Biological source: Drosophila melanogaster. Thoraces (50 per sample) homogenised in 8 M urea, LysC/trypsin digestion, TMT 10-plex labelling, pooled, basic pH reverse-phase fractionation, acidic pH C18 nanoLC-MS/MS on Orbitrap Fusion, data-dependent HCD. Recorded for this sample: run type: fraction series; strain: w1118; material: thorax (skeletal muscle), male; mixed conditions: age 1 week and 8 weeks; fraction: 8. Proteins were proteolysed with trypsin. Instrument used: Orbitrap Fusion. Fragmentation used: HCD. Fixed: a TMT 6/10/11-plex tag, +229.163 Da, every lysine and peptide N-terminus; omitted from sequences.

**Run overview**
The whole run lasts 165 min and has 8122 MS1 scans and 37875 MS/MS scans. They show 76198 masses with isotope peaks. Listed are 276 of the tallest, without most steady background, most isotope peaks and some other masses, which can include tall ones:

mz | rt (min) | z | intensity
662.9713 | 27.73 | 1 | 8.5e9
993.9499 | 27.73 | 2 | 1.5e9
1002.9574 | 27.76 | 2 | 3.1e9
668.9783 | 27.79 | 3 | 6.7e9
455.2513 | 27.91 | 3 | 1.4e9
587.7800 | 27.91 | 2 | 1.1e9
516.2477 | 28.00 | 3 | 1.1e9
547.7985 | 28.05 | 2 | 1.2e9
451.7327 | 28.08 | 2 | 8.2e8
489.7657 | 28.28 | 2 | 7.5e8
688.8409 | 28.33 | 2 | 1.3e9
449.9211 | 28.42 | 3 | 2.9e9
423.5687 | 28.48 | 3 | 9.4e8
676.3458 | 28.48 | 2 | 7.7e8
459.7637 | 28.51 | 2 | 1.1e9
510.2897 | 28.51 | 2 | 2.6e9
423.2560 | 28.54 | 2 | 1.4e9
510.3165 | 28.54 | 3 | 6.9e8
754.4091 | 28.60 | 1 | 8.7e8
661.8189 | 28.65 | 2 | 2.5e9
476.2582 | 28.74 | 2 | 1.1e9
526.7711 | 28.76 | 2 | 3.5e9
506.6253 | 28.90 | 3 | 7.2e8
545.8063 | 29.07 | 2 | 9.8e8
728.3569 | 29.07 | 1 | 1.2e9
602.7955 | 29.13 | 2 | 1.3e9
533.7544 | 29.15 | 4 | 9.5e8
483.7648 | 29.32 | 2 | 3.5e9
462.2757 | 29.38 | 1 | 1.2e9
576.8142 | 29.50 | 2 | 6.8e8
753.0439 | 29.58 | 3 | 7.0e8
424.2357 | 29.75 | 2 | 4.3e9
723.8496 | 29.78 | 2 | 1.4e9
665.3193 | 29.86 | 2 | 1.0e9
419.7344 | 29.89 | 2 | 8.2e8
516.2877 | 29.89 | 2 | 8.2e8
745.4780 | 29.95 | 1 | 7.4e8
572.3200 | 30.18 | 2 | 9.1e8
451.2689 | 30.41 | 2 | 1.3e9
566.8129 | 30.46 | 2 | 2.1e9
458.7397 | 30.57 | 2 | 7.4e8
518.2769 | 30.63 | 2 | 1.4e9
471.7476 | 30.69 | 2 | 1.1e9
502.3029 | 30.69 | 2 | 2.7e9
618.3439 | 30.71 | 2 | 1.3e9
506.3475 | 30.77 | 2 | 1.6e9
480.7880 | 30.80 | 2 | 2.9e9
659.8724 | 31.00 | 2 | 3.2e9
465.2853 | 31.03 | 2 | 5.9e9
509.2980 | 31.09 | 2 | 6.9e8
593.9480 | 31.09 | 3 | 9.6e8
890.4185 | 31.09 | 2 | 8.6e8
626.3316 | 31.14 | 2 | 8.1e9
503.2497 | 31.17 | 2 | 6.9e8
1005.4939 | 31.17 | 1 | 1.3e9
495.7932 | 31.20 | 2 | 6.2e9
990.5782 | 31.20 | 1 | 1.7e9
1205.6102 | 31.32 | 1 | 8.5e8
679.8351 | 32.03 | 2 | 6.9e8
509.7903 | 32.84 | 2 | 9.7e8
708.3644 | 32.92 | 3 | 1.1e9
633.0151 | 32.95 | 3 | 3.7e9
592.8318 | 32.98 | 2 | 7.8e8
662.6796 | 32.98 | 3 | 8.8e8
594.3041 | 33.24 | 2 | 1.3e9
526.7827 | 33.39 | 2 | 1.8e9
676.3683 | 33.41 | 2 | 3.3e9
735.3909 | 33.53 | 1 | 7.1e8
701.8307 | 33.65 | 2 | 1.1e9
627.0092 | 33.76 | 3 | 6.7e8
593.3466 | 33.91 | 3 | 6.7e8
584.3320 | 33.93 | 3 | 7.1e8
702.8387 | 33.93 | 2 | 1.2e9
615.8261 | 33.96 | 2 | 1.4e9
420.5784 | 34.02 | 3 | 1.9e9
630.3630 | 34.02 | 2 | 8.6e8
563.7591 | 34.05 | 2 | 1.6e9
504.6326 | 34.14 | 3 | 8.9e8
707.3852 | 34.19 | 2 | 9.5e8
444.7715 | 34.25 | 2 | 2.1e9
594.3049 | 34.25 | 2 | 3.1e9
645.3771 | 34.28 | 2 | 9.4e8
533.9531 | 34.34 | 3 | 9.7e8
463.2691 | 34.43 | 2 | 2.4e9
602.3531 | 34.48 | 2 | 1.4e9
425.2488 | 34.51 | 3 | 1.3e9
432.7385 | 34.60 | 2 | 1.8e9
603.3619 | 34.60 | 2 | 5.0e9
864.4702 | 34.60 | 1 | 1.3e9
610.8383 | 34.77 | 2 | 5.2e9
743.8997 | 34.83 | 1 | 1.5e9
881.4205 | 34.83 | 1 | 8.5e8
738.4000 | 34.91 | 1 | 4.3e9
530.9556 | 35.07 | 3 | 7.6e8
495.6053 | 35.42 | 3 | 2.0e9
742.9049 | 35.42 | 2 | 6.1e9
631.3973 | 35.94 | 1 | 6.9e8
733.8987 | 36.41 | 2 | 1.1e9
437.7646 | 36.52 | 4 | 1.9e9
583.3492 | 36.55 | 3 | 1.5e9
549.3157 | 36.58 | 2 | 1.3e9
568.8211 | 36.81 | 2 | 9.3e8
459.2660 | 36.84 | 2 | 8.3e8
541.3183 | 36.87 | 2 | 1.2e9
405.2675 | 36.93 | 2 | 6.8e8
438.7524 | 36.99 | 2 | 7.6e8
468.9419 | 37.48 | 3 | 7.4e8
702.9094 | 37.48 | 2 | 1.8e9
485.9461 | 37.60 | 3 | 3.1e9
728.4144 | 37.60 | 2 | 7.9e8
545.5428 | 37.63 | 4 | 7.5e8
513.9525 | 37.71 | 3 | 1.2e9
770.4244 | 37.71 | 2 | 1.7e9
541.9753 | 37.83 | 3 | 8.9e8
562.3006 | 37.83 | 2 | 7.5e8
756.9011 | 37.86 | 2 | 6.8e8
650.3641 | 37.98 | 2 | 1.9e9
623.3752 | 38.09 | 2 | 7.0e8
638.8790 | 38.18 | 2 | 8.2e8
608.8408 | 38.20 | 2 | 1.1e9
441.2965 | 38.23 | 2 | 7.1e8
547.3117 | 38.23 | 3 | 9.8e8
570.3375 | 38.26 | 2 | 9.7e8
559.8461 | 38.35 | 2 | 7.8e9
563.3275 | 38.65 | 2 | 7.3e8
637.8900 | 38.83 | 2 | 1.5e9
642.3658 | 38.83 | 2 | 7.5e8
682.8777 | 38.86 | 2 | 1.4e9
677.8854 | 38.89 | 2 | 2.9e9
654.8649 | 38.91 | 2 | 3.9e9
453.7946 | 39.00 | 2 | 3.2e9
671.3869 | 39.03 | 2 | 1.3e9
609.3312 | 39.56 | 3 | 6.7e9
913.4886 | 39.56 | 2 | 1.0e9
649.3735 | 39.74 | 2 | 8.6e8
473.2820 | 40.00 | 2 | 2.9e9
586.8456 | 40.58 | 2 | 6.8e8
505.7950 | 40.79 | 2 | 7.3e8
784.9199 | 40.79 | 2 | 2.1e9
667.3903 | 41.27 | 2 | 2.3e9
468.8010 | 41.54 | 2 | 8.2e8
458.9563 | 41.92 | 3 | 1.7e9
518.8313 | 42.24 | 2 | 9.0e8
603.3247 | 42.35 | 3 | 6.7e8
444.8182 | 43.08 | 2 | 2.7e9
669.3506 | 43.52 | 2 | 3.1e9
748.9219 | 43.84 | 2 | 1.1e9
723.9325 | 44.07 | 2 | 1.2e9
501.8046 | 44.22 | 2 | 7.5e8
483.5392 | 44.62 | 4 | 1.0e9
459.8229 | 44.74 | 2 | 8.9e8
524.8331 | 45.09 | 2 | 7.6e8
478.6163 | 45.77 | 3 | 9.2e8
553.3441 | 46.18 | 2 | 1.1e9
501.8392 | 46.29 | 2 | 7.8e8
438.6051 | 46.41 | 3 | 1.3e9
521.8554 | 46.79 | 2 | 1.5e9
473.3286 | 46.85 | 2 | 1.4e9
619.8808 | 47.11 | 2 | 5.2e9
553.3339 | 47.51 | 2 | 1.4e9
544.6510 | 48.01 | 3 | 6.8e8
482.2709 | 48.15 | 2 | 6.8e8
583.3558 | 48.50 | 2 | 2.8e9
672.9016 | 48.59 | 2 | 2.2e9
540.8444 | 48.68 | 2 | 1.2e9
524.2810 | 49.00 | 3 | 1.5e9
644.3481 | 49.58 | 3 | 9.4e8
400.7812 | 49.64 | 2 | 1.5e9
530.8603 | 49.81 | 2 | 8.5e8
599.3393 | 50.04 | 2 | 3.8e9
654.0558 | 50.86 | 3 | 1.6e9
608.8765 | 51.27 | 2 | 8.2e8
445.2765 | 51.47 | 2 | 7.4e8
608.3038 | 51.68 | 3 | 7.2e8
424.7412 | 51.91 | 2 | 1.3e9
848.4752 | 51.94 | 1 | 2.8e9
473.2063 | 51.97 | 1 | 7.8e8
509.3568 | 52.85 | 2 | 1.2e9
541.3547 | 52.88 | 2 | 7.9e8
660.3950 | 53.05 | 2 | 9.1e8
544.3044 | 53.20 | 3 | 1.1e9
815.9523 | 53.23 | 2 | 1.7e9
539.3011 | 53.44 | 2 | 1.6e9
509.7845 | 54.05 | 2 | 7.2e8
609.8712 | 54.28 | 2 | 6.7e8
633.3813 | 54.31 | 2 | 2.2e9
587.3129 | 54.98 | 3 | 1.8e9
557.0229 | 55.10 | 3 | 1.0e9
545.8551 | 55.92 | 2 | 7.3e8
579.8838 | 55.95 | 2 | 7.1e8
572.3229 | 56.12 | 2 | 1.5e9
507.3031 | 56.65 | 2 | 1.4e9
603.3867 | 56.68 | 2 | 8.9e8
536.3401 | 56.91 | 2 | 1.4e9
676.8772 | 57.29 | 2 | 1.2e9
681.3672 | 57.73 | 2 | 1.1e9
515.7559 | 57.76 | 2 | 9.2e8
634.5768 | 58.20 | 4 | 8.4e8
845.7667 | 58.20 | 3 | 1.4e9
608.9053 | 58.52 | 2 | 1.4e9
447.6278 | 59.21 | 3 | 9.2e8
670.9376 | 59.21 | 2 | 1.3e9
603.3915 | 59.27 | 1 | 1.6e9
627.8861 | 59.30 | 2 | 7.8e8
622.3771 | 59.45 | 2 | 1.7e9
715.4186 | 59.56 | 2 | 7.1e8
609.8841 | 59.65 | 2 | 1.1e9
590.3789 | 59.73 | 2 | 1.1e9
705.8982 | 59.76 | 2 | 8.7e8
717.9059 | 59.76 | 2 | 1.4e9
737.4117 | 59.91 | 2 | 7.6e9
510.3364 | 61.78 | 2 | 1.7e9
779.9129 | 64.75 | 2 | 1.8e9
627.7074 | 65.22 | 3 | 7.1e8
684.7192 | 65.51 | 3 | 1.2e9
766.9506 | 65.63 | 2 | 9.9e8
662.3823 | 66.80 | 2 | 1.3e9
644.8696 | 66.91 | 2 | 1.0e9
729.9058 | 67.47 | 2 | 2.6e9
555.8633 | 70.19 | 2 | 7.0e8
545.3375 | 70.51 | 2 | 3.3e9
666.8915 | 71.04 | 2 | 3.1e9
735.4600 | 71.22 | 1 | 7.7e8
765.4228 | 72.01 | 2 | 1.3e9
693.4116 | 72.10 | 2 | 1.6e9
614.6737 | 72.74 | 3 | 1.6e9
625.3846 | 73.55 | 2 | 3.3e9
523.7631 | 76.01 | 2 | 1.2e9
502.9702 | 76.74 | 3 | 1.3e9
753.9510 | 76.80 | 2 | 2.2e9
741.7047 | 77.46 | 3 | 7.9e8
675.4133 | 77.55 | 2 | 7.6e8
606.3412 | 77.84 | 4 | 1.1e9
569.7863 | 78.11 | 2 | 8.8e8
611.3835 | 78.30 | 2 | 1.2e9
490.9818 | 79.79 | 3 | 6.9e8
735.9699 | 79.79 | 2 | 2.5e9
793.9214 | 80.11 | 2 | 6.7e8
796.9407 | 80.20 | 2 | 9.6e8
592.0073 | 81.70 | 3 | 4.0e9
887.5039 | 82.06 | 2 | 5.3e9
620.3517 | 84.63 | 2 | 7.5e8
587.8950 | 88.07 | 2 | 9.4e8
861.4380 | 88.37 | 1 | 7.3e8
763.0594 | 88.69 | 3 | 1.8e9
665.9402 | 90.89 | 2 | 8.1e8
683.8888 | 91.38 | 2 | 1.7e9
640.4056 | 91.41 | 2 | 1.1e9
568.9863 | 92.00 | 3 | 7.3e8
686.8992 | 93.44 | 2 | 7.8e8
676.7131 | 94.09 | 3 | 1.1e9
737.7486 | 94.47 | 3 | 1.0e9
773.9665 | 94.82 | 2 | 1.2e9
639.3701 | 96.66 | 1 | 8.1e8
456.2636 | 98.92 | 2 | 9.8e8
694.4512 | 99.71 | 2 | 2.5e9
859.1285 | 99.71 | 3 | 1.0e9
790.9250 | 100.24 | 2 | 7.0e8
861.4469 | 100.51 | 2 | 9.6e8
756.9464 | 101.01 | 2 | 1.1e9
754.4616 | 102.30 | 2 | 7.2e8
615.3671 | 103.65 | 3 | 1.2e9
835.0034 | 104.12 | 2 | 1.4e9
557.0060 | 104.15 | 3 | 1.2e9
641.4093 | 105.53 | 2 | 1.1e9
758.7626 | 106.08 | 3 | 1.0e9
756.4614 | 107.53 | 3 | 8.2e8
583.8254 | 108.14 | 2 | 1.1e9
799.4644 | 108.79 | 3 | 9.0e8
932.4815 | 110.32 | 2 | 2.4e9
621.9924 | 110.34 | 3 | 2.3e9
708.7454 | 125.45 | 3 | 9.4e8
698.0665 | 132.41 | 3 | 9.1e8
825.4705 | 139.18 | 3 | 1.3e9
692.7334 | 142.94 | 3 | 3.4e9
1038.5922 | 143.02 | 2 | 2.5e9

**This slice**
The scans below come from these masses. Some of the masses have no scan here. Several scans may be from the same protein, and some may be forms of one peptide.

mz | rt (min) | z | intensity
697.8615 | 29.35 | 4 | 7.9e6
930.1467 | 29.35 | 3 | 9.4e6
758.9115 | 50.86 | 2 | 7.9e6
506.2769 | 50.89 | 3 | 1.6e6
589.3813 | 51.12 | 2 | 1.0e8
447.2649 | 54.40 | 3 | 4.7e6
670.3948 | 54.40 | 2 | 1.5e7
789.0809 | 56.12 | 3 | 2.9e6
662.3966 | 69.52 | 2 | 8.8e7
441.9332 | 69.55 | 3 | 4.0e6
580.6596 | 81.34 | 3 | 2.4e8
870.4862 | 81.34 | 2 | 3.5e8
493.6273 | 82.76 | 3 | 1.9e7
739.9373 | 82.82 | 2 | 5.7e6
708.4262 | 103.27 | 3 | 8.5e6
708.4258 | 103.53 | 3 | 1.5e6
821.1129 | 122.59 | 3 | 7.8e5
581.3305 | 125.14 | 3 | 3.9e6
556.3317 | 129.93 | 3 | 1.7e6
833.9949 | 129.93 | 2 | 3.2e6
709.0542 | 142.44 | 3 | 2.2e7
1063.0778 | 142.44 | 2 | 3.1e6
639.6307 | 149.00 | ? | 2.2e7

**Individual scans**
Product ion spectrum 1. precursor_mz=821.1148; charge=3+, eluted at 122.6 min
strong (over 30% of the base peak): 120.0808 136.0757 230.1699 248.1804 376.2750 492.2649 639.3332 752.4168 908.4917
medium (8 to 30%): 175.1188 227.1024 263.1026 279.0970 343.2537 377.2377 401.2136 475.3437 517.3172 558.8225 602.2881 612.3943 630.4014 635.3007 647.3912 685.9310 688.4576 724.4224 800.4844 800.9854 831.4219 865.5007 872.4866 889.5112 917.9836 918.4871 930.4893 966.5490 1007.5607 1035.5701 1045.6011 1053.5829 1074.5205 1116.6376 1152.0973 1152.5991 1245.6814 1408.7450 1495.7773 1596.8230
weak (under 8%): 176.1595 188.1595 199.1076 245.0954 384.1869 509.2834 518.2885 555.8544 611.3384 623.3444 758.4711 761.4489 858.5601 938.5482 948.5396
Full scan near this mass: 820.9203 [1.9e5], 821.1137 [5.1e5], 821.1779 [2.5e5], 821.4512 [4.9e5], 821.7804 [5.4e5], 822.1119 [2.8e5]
Peptide: FDFILTSYEAGVMKPER (very strong)
Source protein: IP08228p (CG15912, Q4V6J9)
Identified fragments: 120.0808 [imm. F], 136.0757 [imm. Y], 175.1188 [y1], 199.1076 [internal PE-CO], 227.1024 [internal PE], 230.1699 [tag ion], 263.1026 [internal DF], 377.2377 [b1], 384.1869 [y3-NH3], 401.2136 [y3], 492.2649 [b2], 558.8225 [y8²⁺], 611.3384 [a3], 623.3444 [y9²⁺], 639.3332 [b3], 724.4224 [a4], 752.4168 [b4], 758.4711 [y4], 865.5007 [b5], 872.4866 [y5-NH3], 889.5112 [y5], 938.5482 [a6], 948.5396 [b6-H2O], 966.5490 [b6], 1035.5701 [b7-H2O], 1045.6011 [y7], 1053.5829 [b7], 1116.6376 [y8], 1245.6814 [y9], 1408.7450 [y10], 1495.7773 [y11], 1596.8230 [y12]

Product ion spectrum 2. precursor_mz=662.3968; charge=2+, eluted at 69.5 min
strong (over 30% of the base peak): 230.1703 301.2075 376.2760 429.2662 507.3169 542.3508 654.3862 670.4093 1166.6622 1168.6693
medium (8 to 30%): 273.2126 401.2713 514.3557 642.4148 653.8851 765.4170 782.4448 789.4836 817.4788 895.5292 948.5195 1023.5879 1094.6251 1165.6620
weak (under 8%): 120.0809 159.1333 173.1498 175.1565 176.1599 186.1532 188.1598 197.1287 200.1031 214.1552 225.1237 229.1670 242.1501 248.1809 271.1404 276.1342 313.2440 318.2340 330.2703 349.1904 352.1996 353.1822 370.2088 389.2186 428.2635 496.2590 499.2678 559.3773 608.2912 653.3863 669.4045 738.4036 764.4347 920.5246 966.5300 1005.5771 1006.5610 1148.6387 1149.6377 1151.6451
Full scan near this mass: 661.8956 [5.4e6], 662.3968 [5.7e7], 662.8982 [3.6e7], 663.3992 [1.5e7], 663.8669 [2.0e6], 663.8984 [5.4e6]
Peptide: AQLQFMK (very strong)
Source protein: Cytochrome c oxidase assembly factor 3, mitochondrial (Ccdc56, P0DKM0)
Identified fragments: 120.0809 [imm. F], 214.1552 [internal QL-CO], 230.1703 [tag ion], 242.1501 [internal QL], 273.2126 [a1], 276.1342 [internal QF], 301.2075 [b1], 370.2088 [internal QLQ], 376.2760 [y1], 389.2186 [internal LQF], 401.2713 [a2], 429.2662 [b2], 507.3169 [y2], 514.3557 [a3], 542.3508 [b3], 642.4148 [a4], 653.3863 [precursor-H2O²⁺], 653.8851 [precursor-NH3²⁺], 654.3862 [y3], 670.4093 [b4], 764.4347 [y4-H2O], 765.4170 [y4-NH3], 782.4448 [y4], 789.4836 [a5], 817.4788 [b5], 895.5292 [y5], 920.5246 [a6], 948.5195 [b6], 1006.5610 [y6-NH3], 1023.5879 [y6]

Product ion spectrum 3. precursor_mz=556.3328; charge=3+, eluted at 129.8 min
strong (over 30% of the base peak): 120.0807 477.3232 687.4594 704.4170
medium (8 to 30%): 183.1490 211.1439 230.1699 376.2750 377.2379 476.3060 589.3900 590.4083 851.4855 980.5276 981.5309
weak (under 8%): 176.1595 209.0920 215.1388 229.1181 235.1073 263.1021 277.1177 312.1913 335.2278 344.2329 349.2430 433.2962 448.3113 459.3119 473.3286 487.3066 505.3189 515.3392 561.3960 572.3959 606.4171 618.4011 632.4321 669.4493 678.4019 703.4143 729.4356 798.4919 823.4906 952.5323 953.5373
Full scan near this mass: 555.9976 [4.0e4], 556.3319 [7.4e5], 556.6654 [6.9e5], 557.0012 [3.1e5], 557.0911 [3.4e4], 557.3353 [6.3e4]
Peptide: FVLDFEPLTK (very strong)
Source protein: Uncharacterized protein, isoform C (mdcds_8484, M9PCP3)
Identified fragments: 120.0807 [imm. F], 183.1490 [internal PL-CO], 211.1439 [internal PL], 215.1388 [internal LT], 229.1181 [internal LD], 230.1699 [tag ion], 235.1073 [internal DF-CO], 263.1021 [internal DF], 277.1177 [internal FE], 312.1913 [internal PLT], 335.2278 [y4-H2O²⁺], 344.2329 [y4²⁺], 349.2430 [a1], 376.2750 [y1], 377.2379 [b1], 448.3113 [a2], 459.3119 [y2-H2O], 476.3060 [b2], 477.3232 [y2], 561.3960 [a3], 572.3959 [y3-H2O], 589.3900 [b3], 590.4083 [y3], 669.4493 [y4-H2O], 687.4594 [y4], 704.4170 [b4], 798.4919 [y5-H2O], 823.4906 [a5], 851.4855 [b5], 952.5323 [a6], 953.5373 [a6 iso1], 980.5276 [b6], 981.5309 [b6 iso1]

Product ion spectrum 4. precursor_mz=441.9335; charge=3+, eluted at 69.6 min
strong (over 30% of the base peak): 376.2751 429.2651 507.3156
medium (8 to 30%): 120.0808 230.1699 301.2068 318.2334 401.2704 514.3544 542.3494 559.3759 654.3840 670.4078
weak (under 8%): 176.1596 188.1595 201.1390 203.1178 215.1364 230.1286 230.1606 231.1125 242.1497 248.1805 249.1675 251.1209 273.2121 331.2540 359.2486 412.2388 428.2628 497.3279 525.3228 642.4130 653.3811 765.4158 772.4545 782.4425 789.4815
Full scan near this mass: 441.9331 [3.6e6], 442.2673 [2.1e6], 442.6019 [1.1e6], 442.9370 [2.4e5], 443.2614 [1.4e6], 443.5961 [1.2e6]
Same neutral mass as scan 2, at another charge and at about the same time. The peaks in common include that scan's b1, b2, b3, b4, y1, y2, y3 and y4.
Peptide: AQLQFMK (very strong)
Source protein: Cytochrome c oxidase assembly factor 3, mitochondrial (Ccdc56, P0DKM0)
Identified fragments: 120.0808 [imm. F], 230.1699 [tag ion], 242.1497 [internal QL], 273.2121 [a1], 301.2068 [b1], 359.2486 [y1-NH3], 376.2751 [y1], 401.2704 [a2], 412.2388 [b2-NH3], 429.2651 [b2], 507.3156 [y2], 514.3544 [a3], 525.3228 [b3-NH3], 542.3494 [b3], 642.4130 [a4], 653.3811 [b4-NH3], 654.3840 [y3], 670.4078 [b4], 765.4158 [y4-NH3], 782.4425 [y4]

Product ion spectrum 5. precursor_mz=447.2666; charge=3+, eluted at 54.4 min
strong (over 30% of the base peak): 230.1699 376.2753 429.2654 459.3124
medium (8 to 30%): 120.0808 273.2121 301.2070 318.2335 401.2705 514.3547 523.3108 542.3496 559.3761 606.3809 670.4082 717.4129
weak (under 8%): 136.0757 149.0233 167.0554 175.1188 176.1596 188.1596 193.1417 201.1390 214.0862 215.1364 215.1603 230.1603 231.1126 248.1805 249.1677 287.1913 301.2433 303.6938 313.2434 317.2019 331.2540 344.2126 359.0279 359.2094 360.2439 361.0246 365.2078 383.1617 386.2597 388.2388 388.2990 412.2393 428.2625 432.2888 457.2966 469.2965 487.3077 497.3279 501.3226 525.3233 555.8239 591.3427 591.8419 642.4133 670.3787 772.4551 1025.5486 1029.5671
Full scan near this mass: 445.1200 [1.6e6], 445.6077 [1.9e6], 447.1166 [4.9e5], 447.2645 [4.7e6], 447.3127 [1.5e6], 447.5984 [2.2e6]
Compared with scan 2, the neutral mass is about 16.00 Da heavier. The peaks in common include that scan's b1, b2, b3, b4 and y1. Moved by the same mass: that scan's y2 to 523.3108, y3 to 670.3787.
Peptide: AQLQFM(ox)K (very strong)
Source protein: Cytochrome c oxidase assembly factor 3, mitochondrial (Ccdc56, P0DKM0)
Identified fragments: 120.0808 [imm. F], 230.1699 [tag ion], 273.2121 [a1], 301.2070 [b1], 376.2753 [y1], 401.2705 [a2], 412.2393 [b2-NH3], 429.2654 [b2], 459.3124 [y2-CH4SO], 514.3547 [a3], 523.3108 [y2], 525.3233 [b3-NH3], 542.3496 [b3], 606.3809 [y3-CH4SO], 642.4133 [a4], 670.3787 [y3], 670.4082 [b4]

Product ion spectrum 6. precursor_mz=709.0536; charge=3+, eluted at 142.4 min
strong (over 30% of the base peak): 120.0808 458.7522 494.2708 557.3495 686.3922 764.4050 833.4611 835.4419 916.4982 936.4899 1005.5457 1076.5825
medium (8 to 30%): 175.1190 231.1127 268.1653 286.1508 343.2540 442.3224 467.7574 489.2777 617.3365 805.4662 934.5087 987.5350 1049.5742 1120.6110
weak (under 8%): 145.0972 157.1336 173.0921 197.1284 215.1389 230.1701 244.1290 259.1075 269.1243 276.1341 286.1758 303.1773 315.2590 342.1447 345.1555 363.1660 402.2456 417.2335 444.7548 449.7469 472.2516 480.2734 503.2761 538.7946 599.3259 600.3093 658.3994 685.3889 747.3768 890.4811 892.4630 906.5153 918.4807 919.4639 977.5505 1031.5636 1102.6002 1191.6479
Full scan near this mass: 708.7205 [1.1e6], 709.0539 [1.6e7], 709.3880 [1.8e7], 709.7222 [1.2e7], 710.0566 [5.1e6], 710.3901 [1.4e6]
Peptide: LVDEFTAALTAFQSVQR (very strong)
Source protein: LD23667p (Syx7, Q7K0X9)
Identified fragments: 120.0808 [imm. F], 145.0972 [internal TA-CO], 173.0921 [internal TA], 175.1190 [y1], 197.1284 [internal LT-H2O], 215.1389 [internal LT], 230.1701 [tag ion], 244.1290 [internal TAA], 268.1653 [internal ALT-H2O], 276.1341 [internal FQ], 286.1508 [y2-NH3], 286.1758 [internal ALT], 303.1773 [y2], 315.2590 [a1], 343.2540 [b1], 345.1555 [internal FQS-H2O], 363.1660 [internal FQS], 402.2456 [y3], 442.3224 [b2], 472.2516 [y4-NH3], 489.2777 [y4], 557.3495 [b3], 599.3259 [y5-H2O], 600.3093 [y5-NH3], 617.3365 [y5], 658.3994 [a4], 686.3922 [b4], 747.3768 [y6-NH3], 764.4050 [y6], 805.4662 [a5], 833.4611 [b5], 835.4419 [y7], 906.5153 [a6], 916.4982 [b6-H2O], 918.4807 [y8-H2O], 919.4639 [y8-NH3], 934.5087 [b6], 936.4899 [y8], 977.5505 [a7], 987.5350 [b7-H2O], 1005.5457 [b7], 1031.5636 [y9-H2O], 1049.5742 [y9], 1076.5825 [b8], 1102.6002 [y10-H2O], 1120.6110 [y10], 1191.6479 [y11]

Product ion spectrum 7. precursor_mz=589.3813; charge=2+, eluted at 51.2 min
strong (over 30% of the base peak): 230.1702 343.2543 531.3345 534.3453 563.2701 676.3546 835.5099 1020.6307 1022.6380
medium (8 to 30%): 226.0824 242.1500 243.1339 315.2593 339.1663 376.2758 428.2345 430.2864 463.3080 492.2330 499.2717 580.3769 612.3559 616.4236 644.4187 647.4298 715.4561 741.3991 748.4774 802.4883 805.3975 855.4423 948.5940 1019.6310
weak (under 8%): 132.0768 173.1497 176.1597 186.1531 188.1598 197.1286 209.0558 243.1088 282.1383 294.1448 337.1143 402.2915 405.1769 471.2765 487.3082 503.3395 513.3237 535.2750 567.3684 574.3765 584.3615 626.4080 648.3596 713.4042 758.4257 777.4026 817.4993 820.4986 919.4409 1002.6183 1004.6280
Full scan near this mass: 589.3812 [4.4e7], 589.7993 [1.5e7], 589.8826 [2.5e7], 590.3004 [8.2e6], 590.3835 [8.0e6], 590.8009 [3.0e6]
Peptide: LSTIASK (very strong)
Source protein: Presequence protease, mitochondrial (CG3107, Q9V9E3)
Identified fragments: 230.1702 [tag ion], 315.2593 [a1], 343.2543 [b1], 376.2758 [y1], 402.2915 [a2], 430.2864 [b2], 463.3080 [y2], 503.3395 [a3], 513.3237 [b3-H2O], 531.3345 [b3], 534.3453 [y3], 580.3769 [precursor-H2O²⁺], 616.4236 [a4], 626.4080 [b4-H2O], 644.4187 [b4], 647.4298 [y4], 715.4561 [b5], 748.4774 [y5], 802.4883 [b6], 817.4993 [y6-H2O], 835.5099 [y6]

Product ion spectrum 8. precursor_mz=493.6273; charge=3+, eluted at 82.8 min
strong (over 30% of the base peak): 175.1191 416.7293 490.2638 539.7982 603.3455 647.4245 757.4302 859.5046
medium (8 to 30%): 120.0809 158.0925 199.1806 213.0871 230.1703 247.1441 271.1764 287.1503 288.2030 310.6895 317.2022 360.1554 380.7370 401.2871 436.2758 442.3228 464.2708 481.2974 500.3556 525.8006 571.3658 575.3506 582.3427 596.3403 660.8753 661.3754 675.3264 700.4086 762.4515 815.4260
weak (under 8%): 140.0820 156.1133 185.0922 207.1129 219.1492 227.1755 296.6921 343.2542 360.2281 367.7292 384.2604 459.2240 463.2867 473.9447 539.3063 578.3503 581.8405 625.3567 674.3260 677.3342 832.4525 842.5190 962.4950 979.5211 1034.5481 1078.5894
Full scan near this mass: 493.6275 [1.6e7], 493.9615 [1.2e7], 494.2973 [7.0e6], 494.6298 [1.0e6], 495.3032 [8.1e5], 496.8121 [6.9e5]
Peptide: SFRPDFVLIR (very strong)
Source protein: Synapsin (Syn, Q24546)
Identified fragments: 120.0809 [imm. F], 158.0925 [y1-NH3], 175.1191 [y1], 185.0922 [internal PD-CO], 199.1806 [internal LI-CO], 213.0871 [internal PD], 219.1492 [internal FV-CO], 227.1755 [internal LI], 230.1703 [tag ion], 247.1441 [internal FV], 271.1764 [y2-NH3], 288.2030 [y2], 310.6895 [b3²⁺], 317.2022 [b1], 360.1554 [internal PDF], 360.2281 [internal FVL], 384.2604 [y3-NH3], 401.2871 [y3], 416.7293 [b5²⁺], 436.2758 [a2], 459.2240 [internal PDFV], 464.2708 [b2], 490.2638 [b6²⁺], 500.3556 [y4], 539.7982 [b7²⁺], 581.8405 [y9²⁺], 596.3403 [b8²⁺], 603.3455 [b3-NH3], 647.4245 [y5], 762.4515 [y6], 815.4260 [b5-NH3], 832.4525 [b5], 859.5046 [y7], 962.4950 [b6-NH3], 979.5211 [b6], 1078.5894 [b7]

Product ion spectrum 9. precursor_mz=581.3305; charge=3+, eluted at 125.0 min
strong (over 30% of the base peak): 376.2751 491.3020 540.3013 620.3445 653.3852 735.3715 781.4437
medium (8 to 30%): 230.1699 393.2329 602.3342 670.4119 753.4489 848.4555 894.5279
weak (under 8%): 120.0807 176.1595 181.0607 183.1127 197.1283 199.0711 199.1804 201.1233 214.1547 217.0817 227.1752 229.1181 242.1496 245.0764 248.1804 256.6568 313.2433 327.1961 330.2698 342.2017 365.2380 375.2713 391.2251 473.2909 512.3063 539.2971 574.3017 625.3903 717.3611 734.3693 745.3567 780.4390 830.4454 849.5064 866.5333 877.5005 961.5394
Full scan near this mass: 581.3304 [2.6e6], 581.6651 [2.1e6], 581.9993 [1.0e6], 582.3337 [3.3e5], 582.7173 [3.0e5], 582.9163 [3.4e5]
Peptide: YFLQLLDEDK (very strong)
Source protein: Translation initiation factor eIF2B subunit alpha (eIF2Balpha, Q9VAD4)
Identified fragments: 120.0807 [imm. F], 199.1804 [internal LL-CO], 201.1233 [internal LD-CO], 214.1547 [internal LQ-CO], 217.0817 [internal DE-CO], 227.1752 [internal LL], 229.1181 [internal LD], 230.1699 [tag ion], 242.1496 [internal LQ], 245.0764 [internal DE], 342.2017 [internal LLD], 365.2380 [a1], 376.2751 [y1], 393.2329 [b1], 473.2909 [y2-H2O], 491.3020 [y2], 512.3063 [a2], 540.3013 [b2], 602.3342 [y3-H2O], 620.3445 [y3], 625.3903 [a3], 653.3852 [b3], 717.3611 [y4-H2O], 735.3715 [y4], 753.4489 [a4], 781.4437 [b4], 830.4454 [y5-H2O], 848.4555 [y5], 866.5333 [a5], 877.5005 [b5-NH3], 894.5279 [b5], 961.5394 [y6]

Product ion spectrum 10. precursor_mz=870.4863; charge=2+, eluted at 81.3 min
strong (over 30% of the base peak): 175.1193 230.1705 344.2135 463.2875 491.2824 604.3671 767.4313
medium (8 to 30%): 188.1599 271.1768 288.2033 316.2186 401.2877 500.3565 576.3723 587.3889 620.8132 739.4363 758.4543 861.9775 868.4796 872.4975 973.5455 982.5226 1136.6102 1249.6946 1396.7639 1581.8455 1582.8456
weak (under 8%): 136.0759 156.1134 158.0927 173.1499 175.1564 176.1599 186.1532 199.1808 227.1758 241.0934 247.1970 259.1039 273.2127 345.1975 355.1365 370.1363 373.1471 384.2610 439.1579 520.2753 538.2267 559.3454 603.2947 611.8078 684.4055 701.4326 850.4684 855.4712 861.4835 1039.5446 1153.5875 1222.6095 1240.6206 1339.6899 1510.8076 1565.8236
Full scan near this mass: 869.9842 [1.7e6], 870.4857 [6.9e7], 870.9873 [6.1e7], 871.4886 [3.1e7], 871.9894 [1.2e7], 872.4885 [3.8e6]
Peptide: NFLYTNGNSVIIR (very strong)
Source protein: Actin-interacting protein 1 (flr, Q9VU68)
Identified fragments: 136.0759 [imm. Y], 158.0927 [y1-NH3], 175.1193 [y1], 199.1808 [internal II-CO], 227.1758 [internal II], 230.1705 [tag ion], 241.0934 [internal GNS-H2O], 259.1039 [internal GNS], 271.1768 [y2-NH3], 288.2033 [y2], 316.2186 [a1], 344.2135 [b1], 373.1471 [internal NGNS], 384.2610 [y3-NH3], 401.2877 [y3], 463.2875 [a2], 491.2824 [b2], 500.3565 [y4], 576.3723 [a3], 587.3889 [y5], 604.3671 [b3], 684.4055 [y6-NH3], 701.4326 [y6], 739.4363 [a4], 758.4543 [y7], 767.4313 [b4], 850.4684 [b5-H2O], 855.4712 [y8-NH3], 861.4835 [precursor-H2O²⁺], 861.9775 [precursor-NH3²⁺], 868.4796 [b5], 872.4975 [y8], 973.5455 [y9], 982.5226 [b6], 1039.5446 [b7], 1136.6102 [y10], 1153.5875 [b8], 1222.6095 [b9-H2O], 1240.6206 [b9], 1249.6946 [y11], 1339.6899 [b10], 1396.7639 [y12]

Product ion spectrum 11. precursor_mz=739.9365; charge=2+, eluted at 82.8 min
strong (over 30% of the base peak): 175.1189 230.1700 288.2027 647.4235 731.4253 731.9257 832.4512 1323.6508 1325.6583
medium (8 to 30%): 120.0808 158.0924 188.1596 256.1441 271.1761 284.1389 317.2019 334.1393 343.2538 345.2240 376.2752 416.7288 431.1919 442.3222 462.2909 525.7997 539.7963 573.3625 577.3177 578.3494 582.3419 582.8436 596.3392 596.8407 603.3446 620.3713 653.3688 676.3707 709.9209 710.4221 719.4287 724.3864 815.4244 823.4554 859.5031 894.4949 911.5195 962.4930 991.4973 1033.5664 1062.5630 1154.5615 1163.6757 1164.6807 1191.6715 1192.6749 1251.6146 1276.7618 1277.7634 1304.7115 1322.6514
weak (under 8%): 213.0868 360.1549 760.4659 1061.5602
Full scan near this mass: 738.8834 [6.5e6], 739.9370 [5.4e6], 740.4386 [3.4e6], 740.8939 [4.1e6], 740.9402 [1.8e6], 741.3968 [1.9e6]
Same neutral mass as scan 8, in a different charge state and at about the same time. Recurring here: scan 8's b5, b5²⁺, b7²⁺, b8²⁺, y1, y2, y5 and y7.
Peptide: SFRPDFVLIR (very strong)
Source protein: Synapsin (Syn, Q24546)
Identified fragments: 120.0808 [imm. F], 158.0924 [y1-NH3], 175.1189 [y1], 230.1700 [tag ion], 271.1761 [y2-NH3], 288.2027 [y2], 317.2019 [b1], 360.1549 [internal PDF], 416.7288 [b5²⁺], 539.7963 [b7²⁺], 596.3392 [b8²⁺], 596.8407 [b8²⁺ iso1], 603.3446 [b3-NH3], 620.3713 [b3], 647.4235 [y5], 731.4253 [precursor-NH3²⁺], 731.9257 [precursor-NH3²⁺ iso1], 815.4244 [b5-NH3], 832.4512 [b5], 859.5031 [y7], 962.4930 [b6-NH3], 1061.5602 [b7-NH3], 1062.5630 [b7-NH3 iso1], 1163.6757 [a8], 1164.6807 [a8 iso1], 1191.6715 [b8], 1192.6749 [b8 iso1]

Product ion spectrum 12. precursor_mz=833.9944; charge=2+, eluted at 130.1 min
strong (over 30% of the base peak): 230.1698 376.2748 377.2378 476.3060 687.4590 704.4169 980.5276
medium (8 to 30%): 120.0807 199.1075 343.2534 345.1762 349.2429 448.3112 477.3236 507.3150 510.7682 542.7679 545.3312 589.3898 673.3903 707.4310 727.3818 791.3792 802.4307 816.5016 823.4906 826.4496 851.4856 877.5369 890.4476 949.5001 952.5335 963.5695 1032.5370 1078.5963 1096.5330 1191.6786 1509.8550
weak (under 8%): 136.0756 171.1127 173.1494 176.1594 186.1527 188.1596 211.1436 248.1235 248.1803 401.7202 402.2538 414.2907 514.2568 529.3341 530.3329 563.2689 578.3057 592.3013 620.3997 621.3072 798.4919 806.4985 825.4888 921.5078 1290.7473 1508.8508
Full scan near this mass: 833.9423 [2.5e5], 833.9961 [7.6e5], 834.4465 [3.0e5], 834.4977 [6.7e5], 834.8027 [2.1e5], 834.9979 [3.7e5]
Same neutral mass as scan 3, at another charge and at about the same time. The peaks in common include scan 3's b2, b3, b4, b5, b6, y1, y2 and y4.
Peptide: FVLDFEPLTK (very strong)
Source protein: Uncharacterized protein, isoform C (mdcds_8484, M9PCP3)
Identified fragments: 120.0807 [imm. F], 211.1436 [internal PL], 230.1698 [tag ion], 349.2429 [a1], 376.2748 [y1], 377.2378 [b1], 448.3112 [a2], 476.3060 [b2], 477.3236 [y2], 589.3898 [b3], 687.4590 [y4], 704.4169 [b4], 798.4919 [y5-H2O], 816.5016 [y5], 823.4906 [a5], 851.4856 [b5], 952.5335 [a6], 963.5695 [y6], 980.5276 [b6], 1078.5963 [y7], 1191.6786 [y8], 1290.7473 [y9]
Probably co-isolated: DAM(ox)VEVHGVLNTIAVSLMK, 3+, precursor 834.47. Ions: 507.3150 [y2], 563.2689 [b3], 620.3997 [y3], 707.4310 [y4], 791.3792 [b5], 806.4985 [y5], 877.5369 [y6], 890.4476 [b6]

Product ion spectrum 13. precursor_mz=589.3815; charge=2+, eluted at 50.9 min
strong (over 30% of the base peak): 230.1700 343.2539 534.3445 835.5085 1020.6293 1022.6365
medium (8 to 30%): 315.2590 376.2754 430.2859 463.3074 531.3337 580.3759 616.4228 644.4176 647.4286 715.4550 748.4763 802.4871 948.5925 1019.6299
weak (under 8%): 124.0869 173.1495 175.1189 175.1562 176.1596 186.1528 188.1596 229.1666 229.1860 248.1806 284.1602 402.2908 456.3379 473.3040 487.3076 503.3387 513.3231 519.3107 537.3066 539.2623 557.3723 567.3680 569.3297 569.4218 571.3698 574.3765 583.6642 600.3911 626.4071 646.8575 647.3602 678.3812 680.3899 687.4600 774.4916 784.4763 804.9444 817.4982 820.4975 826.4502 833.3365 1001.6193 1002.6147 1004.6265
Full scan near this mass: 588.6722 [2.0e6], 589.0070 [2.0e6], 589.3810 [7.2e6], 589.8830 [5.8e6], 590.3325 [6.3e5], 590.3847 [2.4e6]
Same precursor as scan 7 and at about the same time. The peaks in common include scan 7's b5, b6, y1, y2, y3, y4, y5 and y6.
Peptide: LSTIASK (very strong)
Source protein: Presequence protease, mitochondrial (CG3107, Q9V9E3)
Identified fragments: 230.1700 [tag ion], 315.2590 [a1], 343.2539 [b1], 376.2754 [y1], 402.2908 [a2], 430.2859 [b2], 463.3074 [y2], 503.3387 [a3], 513.3231 [b3-H2O], 531.3337 [b3], 534.3445 [y3], 580.3759 [precursor-H2O²⁺], 616.4228 [a4], 626.4071 [b4-H2O], 644.4176 [b4], 647.4286 [y4], 687.4600 [a5], 715.4550 [b5], 748.4763 [y5], 774.4916 [a6], 784.4763 [b6-H2O], 802.4871 [b6], 817.4982 [y6-H2O], 835.5085 [y6]

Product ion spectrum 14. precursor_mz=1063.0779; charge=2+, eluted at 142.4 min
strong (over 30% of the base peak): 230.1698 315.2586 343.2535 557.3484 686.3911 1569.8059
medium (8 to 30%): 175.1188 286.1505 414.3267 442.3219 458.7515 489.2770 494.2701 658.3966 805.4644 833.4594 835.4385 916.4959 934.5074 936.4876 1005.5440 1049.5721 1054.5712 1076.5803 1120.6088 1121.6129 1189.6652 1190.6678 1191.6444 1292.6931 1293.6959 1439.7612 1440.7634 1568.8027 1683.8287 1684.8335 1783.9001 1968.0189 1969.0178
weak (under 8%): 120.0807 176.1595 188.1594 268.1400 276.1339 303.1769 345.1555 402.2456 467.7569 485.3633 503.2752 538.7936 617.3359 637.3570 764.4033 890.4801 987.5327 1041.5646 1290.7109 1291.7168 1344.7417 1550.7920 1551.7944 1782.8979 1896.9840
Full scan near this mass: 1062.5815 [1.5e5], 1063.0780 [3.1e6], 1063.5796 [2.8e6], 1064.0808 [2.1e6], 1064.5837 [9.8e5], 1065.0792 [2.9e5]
Same neutral mass as scan 6, at another charge and at about the same time. Recurring here: scan 6's y4, y5, y6, y7, y8, y9, y10 and y11.
Peptide: LVDEFTAALTAFQSVQR (very strong)
Source protein: LD23667p (Syx7, Q7K0X9)
Identified fragments: 120.0807 [imm. F], 175.1188 [y1], 230.1698 [tag ion], 276.1339 [internal FQ], 286.1505 [y2-NH3], 303.1769 [y2], 315.2586 [a1], 343.2535 [b1], 402.2456 [y3], 414.3267 [a2], 442.3219 [b2], 489.2770 [y4], 557.3484 [b3], 617.3359 [y5], 658.3966 [a4], 686.3911 [b4], 764.4033 [y6], 805.4644 [a5], 833.4594 [b5], 835.4385 [y7], 916.4959 [b6-H2O], 934.5074 [b6], 936.4876 [y8], 987.5327 [b7-H2O], 1005.5440 [b7], 1049.5721 [y9], 1054.5712 [precursor-NH3²⁺], 1076.5803 [b8], 1120.6088 [y10], 1121.6129 [y10 iso1], 1189.6652 [b9], 1190.6678 [b9 iso1], 1191.6444 [y11], 1290.7109 [b10], 1291.7168 [b10 iso1], 1292.6931 [y12], 1293.6959 [y12 iso1], 1439.7612 [y13], 1440.7634 [y13 iso1], 1550.7920 [y14-H2O], 1551.7944 [y14-H2O iso1], 1568.8027 [y14], 1569.8059 [y14 iso1], 1683.8287 [y15], 1684.8335 [y15 iso1], 1782.8979 [y16]

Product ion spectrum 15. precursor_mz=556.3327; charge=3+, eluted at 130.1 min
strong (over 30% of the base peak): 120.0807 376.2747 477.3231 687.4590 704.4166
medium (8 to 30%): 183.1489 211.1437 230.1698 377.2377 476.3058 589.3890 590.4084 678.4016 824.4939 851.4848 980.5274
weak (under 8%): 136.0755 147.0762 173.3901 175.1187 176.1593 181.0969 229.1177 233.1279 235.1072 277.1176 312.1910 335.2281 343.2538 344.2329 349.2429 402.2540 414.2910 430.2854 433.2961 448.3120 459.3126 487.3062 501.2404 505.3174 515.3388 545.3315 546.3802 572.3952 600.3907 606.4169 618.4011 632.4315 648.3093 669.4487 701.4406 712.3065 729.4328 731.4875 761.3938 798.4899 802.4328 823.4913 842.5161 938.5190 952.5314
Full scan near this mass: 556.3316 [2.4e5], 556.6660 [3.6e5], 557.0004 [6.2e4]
Same precursor as scan 3 and at about the same time. The peaks in common include scan 3's b4, b5, b6, y1, y2, y3, y4 and y4²⁺.
Peptide: FVLDFEPLTK (very strong)
Source protein: Uncharacterized protein, isoform C (mdcds_8484, M9PCP3)
Identified fragments: 120.0807 [imm. F], 183.1489 [internal PL-CO], 211.1437 [internal PL], 229.1177 [internal LD], 230.1698 [tag ion], 277.1176 [internal FE], 312.1910 [internal PLT], 335.2281 [y4-H2O²⁺], 344.2329 [y4²⁺], 349.2429 [a1], 376.2747 [y1], 377.2377 [b1], 448.3120 [a2], 459.3126 [y2-H2O], 476.3058 [b2], 477.3231 [y2], 572.3952 [y3-H2O], 589.3890 [b3], 590.4084 [y3], 669.4487 [y4-H2O], 687.4590 [y4], 704.4166 [b4], 798.4899 [y5-H2O], 823.4913 [a5], 851.4848 [b5], 952.5314 [a6], 980.5274 [b6]

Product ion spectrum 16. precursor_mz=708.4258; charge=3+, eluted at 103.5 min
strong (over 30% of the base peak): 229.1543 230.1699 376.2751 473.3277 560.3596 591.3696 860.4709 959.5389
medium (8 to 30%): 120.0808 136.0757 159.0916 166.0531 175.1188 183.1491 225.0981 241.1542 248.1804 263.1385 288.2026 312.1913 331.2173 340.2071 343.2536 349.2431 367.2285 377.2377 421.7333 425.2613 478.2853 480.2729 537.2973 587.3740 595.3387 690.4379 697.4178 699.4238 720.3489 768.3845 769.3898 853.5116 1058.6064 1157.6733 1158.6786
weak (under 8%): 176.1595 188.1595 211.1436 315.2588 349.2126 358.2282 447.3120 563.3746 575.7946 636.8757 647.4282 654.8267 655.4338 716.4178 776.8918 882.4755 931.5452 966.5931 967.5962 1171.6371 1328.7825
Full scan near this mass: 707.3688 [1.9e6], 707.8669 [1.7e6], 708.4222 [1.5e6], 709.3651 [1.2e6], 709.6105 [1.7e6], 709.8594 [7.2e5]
Peptide: FPIESGVVVIGVHSPK (very strong)
Source protein: RE33981p (anon-EST:Posey268, Q9W5T4)
Identified fragments: 120.0808 [imm. F], 183.1491 [internal PI-CO], 211.1436 [internal PI], 225.0981 [internal HS], 230.1699 [tag ion], 340.2071 [y4-H2O²⁺], 349.2126 [y4²⁺], 349.2431 [a1], 376.2751 [y1], 377.2377 [b1], 473.3277 [y2], 560.3596 [y3], 587.3740 [b3], 697.4178 [y4], 716.4178 [b4], 853.5116 [y6], 860.4709 [b6], 931.5452 [a7], 959.5389 [b7], 966.5931 [y7], 967.5962 [y7 iso1], 1058.6064 [b8], 1157.6733 [b9], 1158.6786 [b9 iso1]

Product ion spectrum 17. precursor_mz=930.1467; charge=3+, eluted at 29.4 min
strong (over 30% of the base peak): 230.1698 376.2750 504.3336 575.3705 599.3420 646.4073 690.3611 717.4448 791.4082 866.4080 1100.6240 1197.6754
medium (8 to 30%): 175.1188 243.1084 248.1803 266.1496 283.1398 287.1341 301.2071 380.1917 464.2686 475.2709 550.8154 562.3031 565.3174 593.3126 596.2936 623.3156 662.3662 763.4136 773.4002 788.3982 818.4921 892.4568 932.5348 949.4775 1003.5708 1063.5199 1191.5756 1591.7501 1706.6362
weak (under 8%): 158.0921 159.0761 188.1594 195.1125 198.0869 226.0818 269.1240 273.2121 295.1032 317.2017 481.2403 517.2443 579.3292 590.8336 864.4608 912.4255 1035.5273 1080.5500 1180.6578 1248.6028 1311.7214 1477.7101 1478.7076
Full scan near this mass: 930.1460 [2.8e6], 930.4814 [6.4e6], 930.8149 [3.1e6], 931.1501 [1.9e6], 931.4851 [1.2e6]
Peptide: SGTSQTTGNQGTGANPPANTAAAQK (very strong)
Source protein: Centrosome-associated zinc finger protein Cp190 (Cp190, Q24478)
Identified fragments: 159.0761 [internal GT], 195.1125 [internal PP], 230.1698 [tag ion], 243.1084 [internal NQ], 266.1496 [internal PPA], 269.1240 [internal QGT-H2O], 283.1398 [internal ANP], 287.1341 [internal QGT], 317.2017 [b1], 376.2750 [y1], 380.1917 [internal ANPP], 475.2709 [b3], 481.2403 [internal PPANT], 504.3336 [y2], 550.8154 [y9²⁺], 562.3031 [b4], 575.3705 [y3], 590.8336 [y10-NH3²⁺], 599.3420 [y10²⁺], 646.4073 [y4], 662.3662 [a5], 690.3611 [b5], 717.4448 [y5], 763.4136 [a6], 773.4002 [b6-H2O], 791.4082 [b6], 818.4921 [y6], 864.4608 [a7], 892.4568 [b7], 932.5348 [y7], 949.4775 [b8], 1003.5708 [y8], 1035.5273 [a9], 1063.5199 [b9], 1100.6240 [y9], 1180.6578 [y10-NH3], 1191.5756 [b10], 1197.6754 [y10], 1248.6028 [b11], 1311.7214 [y11], 1477.7101 [b14], 1478.7076 [b14 iso1], 1591.7501 [b15]

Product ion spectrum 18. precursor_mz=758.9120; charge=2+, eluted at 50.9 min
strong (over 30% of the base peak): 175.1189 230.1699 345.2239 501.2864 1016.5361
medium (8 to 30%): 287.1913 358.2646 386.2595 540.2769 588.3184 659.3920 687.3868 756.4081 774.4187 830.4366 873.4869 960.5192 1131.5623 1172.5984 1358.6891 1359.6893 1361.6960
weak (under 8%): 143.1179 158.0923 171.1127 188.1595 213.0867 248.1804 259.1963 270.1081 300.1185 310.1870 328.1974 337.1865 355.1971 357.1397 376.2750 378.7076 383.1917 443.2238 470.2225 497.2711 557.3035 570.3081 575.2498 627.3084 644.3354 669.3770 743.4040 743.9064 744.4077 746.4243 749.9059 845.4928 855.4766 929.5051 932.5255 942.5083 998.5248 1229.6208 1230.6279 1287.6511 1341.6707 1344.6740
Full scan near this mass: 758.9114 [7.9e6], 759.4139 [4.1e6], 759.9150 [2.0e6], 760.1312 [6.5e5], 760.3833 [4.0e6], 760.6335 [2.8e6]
Peptide: GVDSVSVSPDGLR (very strong)
Source protein: Ribosome biogenesis protein WDR12 homolog (CG6724, Q9VKQ3)
Identified fragments: 143.1179 [internal GL-CO], 158.0923 [y1-NH3], 171.1127 [internal GL], 175.1189 [y1], 213.0867 [internal PD], 230.1699 [tag ion], 259.1963 [a1], 270.1081 [internal PDG], 287.1913 [b1], 300.1185 [internal SPD], 328.1974 [y3-NH3], 345.2239 [y3], 357.1397 [internal SPDG], 358.2646 [a2], 383.1917 [internal PDGL], 386.2595 [b2], 443.2238 [y4-NH3], 501.2864 [b3], 540.2769 [y5-NH3], 557.3035 [y5], 570.3081 [b4-H2O], 588.3184 [b4], 627.3084 [y6-NH3], 644.3354 [y6], 659.3920 [a5], 669.3770 [b5-H2O], 687.3868 [b5], 743.4040 [y7], 746.4243 [a6], 749.9059 [precursor-H2O²⁺], 756.4081 [b6-H2O], 774.4187 [b6], 830.4366 [y8], 845.4928 [a7], 855.4766 [b7-H2O], 873.4869 [b7], 929.5051 [y9], 932.5255 [a8], 942.5083 [b8-H2O], 960.5192 [b8], 998.5248 [y10-H2O], 1016.5361 [y10], 1131.5623 [y11], 1172.5984 [b10], 1229.6208 [b11], 1230.6279 [y12]

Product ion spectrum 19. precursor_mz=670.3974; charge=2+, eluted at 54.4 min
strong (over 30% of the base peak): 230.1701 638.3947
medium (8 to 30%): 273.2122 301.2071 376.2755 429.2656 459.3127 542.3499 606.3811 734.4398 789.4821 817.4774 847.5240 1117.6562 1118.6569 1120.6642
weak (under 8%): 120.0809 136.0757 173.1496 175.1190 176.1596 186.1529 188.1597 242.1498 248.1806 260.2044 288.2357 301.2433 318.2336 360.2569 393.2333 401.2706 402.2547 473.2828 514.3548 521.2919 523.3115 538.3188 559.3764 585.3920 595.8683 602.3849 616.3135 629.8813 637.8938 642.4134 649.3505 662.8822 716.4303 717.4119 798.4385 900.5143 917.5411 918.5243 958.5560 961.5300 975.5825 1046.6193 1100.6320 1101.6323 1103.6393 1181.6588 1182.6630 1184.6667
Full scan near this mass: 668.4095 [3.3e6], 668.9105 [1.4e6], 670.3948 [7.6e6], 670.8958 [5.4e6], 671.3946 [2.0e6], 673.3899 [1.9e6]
Same neutral mass as scan 5, at another charge and at about the same time. Shared peaks include scan 5's b1, b2, b3, y1 and y2.
Peptide: AQLQFM(ox)K (strong)
Source protein: Cytochrome c oxidase assembly factor 3, mitochondrial (Ccdc56, P0DKM0)
Identified fragments: 120.0809 [imm. F], 230.1701 [tag ion], 273.2122 [a1], 301.2071 [b1], 376.2755 [y1], 401.2706 [a2], 429.2656 [b2], 459.3127 [y2-CH4SO], 514.3548 [a3], 523.3115 [y2], 542.3499 [b3], 606.3811 [y3-CH4SO], 638.3947 [precursor-CH4SO²⁺], 734.4398 [y4-CH4SO], 789.4821 [a5], 798.4385 [y4], 817.4774 [b5], 847.5240 [y5-CH4SO], 900.5143 [b6-CH4SO], 975.5825 [y6-CH4SO]

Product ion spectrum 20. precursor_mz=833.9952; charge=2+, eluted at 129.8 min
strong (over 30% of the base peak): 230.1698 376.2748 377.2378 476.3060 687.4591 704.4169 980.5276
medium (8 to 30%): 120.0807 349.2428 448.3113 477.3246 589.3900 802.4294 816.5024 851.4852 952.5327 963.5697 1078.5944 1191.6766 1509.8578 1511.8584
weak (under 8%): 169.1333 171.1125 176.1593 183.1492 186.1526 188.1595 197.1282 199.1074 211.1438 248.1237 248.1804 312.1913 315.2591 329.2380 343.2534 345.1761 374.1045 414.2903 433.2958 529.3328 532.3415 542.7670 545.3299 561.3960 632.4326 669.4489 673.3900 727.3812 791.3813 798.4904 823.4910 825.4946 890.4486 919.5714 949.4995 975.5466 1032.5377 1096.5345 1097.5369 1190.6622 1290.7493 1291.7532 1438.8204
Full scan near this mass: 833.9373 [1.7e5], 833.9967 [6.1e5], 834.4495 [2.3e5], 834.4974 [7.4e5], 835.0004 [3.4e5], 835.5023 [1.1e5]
The same neutral mass as scan 15, at another charge and at about the same time. The peaks in common include scan 15's b2, b3, b4, b5, b6, y1, y2 and y4.
Peptide: FVLDFEPLTK (very strong)
Source protein: Uncharacterized protein, isoform C (mdcds_8484, M9PCP3)
Identified fragments: 120.0807 [imm. F], 183.1492 [internal PL-CO], 211.1438 [internal PL], 230.1698 [tag ion], 312.1913 [internal PLT], 349.2428 [a1], 376.2748 [y1], 377.2378 [b1], 448.3113 [a2], 476.3060 [b2], 477.3246 [y2], 561.3960 [a3], 589.3900 [b3], 669.4489 [y4-H2O], 687.4591 [y4], 704.4169 [b4], 798.4904 [y5-H2O], 816.5024 [y5], 823.4910 [a5], 851.4852 [b5], 952.5327 [a6], 963.5697 [y6], 980.5276 [b6], 1078.5944 [y7], 1190.6622 [b8], 1191.6766 [y8], 1290.7493 [y9], 1291.7532 [y9 iso1]

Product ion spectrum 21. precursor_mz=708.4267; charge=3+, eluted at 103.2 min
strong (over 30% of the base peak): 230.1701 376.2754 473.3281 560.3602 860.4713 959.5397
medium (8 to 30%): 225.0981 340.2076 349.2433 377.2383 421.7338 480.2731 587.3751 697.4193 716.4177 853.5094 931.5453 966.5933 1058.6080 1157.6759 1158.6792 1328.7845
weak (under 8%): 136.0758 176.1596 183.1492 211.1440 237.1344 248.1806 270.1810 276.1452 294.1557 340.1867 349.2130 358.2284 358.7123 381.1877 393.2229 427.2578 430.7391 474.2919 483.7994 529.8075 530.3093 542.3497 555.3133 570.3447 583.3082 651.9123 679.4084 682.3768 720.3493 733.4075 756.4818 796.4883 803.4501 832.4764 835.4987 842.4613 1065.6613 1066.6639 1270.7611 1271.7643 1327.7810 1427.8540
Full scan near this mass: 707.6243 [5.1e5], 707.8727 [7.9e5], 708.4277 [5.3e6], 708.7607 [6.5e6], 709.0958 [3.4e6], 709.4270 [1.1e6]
The same precursor as scan 16 and at about the same time. Shared peaks include that scan's b9, y1, y2, y3, y4, y4²⁺, y6 and y7.
Peptide: FPIESGVVVIGVHSPK (very strong)
Source protein: RE33981p (anon-EST:Posey268, Q9W5T4)
Identified fragments: 183.1492 [internal PI-CO], 211.1440 [internal PI], 225.0981 [internal HS], 230.1701 [tag ion], 237.1344 [internal VH], 270.1810 [internal VIG], 294.1557 [internal GVH], 340.1867 [internal PIE], 340.2076 [y4-H2O²⁺], 349.2130 [y4²⁺], 349.2433 [a1], 376.2754 [y1], 377.2383 [b1], 381.1877 [internal GVHS], 427.2578 [y6²⁺], 473.3281 [y2], 474.2919 [b2], 483.7994 [y7²⁺], 542.3497 [y3-H2O], 560.3602 [y3], 583.3082 [internal PIESGV], 587.3751 [b3], 651.9123 [y11-H2O²⁺], 679.4084 [y4-H2O], 697.4193 [y4], 716.4177 [b4], 796.4883 [y5], 803.4501 [b5], 832.4764 [a6], 835.4987 [y6-H2O], 842.4613 [b6-H2O], 853.5094 [y6], 860.4713 [b6], 931.5453 [a7], 959.5397 [b7], 966.5933 [y7], 1058.6080 [b8], 1065.6613 [y8], 1066.6639 [y8 iso1], 1157.6759 [b9], 1158.6792 [b9 iso1], 1270.7611 [b10], 1271.7643 [b10 iso1], 1327.7810 [b11], 1328.7845 [b11 iso1]

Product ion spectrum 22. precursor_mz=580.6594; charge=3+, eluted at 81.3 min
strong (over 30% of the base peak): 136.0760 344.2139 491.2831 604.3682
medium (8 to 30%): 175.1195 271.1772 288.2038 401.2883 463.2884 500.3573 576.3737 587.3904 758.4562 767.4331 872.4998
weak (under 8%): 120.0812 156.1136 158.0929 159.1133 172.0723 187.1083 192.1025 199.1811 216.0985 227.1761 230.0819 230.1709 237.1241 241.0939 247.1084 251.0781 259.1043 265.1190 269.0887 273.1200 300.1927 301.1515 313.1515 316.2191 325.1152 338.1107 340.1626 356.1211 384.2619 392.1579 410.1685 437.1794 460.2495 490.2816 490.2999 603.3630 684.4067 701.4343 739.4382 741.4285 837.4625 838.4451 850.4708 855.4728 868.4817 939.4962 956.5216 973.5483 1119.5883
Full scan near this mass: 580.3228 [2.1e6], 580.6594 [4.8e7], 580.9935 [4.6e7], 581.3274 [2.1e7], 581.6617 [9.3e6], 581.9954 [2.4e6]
The same neutral mass as scan 10, at another charge and at about the same time. Shared peaks include scan 10's y2, y3, y4, y5, y6, y7, y8 and y9.
Peptide: NFLYTNGNSVIIR (very strong)
Source protein: Actin-interacting protein 1 (flr, Q9VU68)
Identified fragments: 120.0812 [imm. F], 136.0760 [imm. Y], 158.0929 [y1-NH3], 159.1133 [internal SV-CO], 172.0723 [internal NG], 175.1195 [y1], 187.1083 [internal SV], 199.1811 [internal II-CO], 216.0985 [internal TN], 227.1761 [internal II], 230.1709 [tag ion], 237.1241 [internal YT-CO], 241.0939 [internal GNS-H2O], 247.1084 [internal YT-H2O], 259.1043 [internal GNS], 265.1190 [internal YT], 271.1772 [y2-NH3], 273.1200 [internal TNG], 288.2038 [y2], 300.1927 [internal SVI], 301.1515 [internal NSV], 316.2191 [a1], 344.2139 [b1], 384.2619 [y3-NH3], 401.2883 [y3], 463.2884 [a2], 491.2831 [b2], 500.3573 [y4], 576.3737 [a3], 587.3904 [y5], 604.3682 [b3], 684.4067 [y6-NH3], 701.4343 [y6], 739.4382 [a4], 741.4285 [y7-NH3], 758.4562 [y7], 767.4331 [b4], 850.4708 [b5-H2O], 855.4728 [y8-NH3], 868.4817 [b5], 872.4998 [y8], 956.5216 [y9-NH3], 973.5483 [y9], 1119.5883 [y10-NH3]

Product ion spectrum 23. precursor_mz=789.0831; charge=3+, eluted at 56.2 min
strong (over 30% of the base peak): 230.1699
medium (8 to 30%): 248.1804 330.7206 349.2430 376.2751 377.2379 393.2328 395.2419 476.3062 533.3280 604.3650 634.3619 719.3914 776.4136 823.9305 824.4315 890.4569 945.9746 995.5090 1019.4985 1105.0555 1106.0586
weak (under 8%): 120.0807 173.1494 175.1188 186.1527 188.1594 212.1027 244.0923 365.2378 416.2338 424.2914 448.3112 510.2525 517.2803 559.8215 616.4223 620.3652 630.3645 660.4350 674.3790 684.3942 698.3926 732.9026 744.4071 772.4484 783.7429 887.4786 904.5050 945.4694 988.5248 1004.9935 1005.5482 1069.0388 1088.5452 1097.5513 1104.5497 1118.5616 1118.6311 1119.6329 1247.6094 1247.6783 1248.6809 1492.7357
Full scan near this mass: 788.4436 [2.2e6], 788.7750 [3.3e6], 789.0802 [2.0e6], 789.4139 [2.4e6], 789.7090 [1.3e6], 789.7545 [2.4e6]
Peptide: FVGADGNEVELTDEQRK (very strong)
Source protein: Centrosome-associated zinc finger protein Cp190 (Cp190, Q24478)
Identified fragments: 120.0807 [imm. F], 230.1699 [tag ion], 244.0923 [internal NE], 330.7206 [y3²⁺], 349.2430 [a1], 376.2751 [y1], 377.2379 [b1], 395.2419 [y4²⁺], 448.3112 [a2], 476.3062 [b2], 533.3280 [b3], 559.8215 [y7²⁺], 604.3650 [b4], 660.4350 [y3], 719.3914 [b5], 772.4484 [y4-NH3], 776.4136 [b6], 823.9305 [y12²⁺], 824.4315 [y12²⁺ iso1], 887.4786 [y5-NH3], 890.4569 [b7], 904.5050 [y5], 945.4694 [y15²⁺], 945.9746 [y15²⁺ iso1], 988.5248 [y6-NH3], 1005.5482 [y6], 1019.4985 [b8], 1118.5616 [b9], 1118.6311 [y7], 1119.6329 [y7 iso1], 1247.6094 [b10], 1247.6783 [y8], 1248.6809 [y8 iso1]

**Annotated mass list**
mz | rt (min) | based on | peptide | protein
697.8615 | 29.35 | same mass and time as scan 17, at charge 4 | SGTSQTTGNQGTGANPPANTAAAQK | Cp190
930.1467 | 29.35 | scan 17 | SGTSQTTGNQGTGANPPANTAAAQK | Cp190
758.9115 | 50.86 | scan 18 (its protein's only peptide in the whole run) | GVDSVSVSPDGLR | CG6724 (rests on one peptide)
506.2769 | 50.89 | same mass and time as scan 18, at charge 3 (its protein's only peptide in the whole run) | GVDSVSVSPDGLR | CG6724 (rests on one peptide)
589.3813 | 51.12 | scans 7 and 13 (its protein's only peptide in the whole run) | LSTIASK | CG3107 (rests on one peptide)
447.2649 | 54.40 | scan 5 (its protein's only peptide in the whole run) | AQLQFM(ox)K | Ccdc56 (rests on one peptide)
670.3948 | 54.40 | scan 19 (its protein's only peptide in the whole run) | AQLQFM(ox)K | Ccdc56 (rests on one peptide)
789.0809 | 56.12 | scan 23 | FVGADGNEVELTDEQRK | Cp190
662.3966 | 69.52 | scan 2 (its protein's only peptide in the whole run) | AQLQFMK | Ccdc56 (rests on one peptide)
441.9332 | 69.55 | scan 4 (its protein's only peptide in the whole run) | AQLQFMK | Ccdc56 (rests on one peptide)
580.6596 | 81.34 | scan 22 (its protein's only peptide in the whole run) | NFLYTNGNSVIIR | flr (rests on one peptide)
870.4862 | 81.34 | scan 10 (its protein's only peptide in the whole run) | NFLYTNGNSVIIR | flr (rests on one peptide)
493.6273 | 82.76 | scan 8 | SFRPDFVLIR | Syn
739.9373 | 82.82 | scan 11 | SFRPDFVLIR | Syn
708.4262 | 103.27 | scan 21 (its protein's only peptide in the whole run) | FPIESGVVVIGVHSPK | anon-EST:Posey268 (rests on one peptide)
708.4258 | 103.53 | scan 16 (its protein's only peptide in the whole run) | FPIESGVVVIGVHSPK | anon-EST:Posey268 (rests on one peptide)
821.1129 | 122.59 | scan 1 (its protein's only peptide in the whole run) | FDFILTSYEAGVMKPER | IP08228p (Q4V6J9) (rests on one peptide)
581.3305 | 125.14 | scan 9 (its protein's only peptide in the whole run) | YFLQLLDEDK | eIF2Balpha (rests on one peptide)
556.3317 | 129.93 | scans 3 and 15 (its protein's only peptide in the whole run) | FVLDFEPLTK | Uncharacterized protein, isoform C (M9PCP3) (rests on one peptide)
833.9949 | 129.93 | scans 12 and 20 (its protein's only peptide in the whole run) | FVLDFEPLTK | Uncharacterized protein, isoform C (M9PCP3) (rests on one peptide)
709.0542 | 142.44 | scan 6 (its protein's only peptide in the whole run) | LVDEFTAALTAFQSVQR | Syx7 (rests on one peptide)
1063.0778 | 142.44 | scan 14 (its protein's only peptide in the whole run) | LVDEFTAALTAFQSVQR | Syx7 (rests on one peptide)
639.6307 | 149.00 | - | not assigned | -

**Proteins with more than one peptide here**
- Scans 17 and 23: 2 peptides of Centrosome-associated zinc finger protein Cp190 (Cp190, Q24478). These scans cover residues 423-447 and 669-685 of its 1096 residues.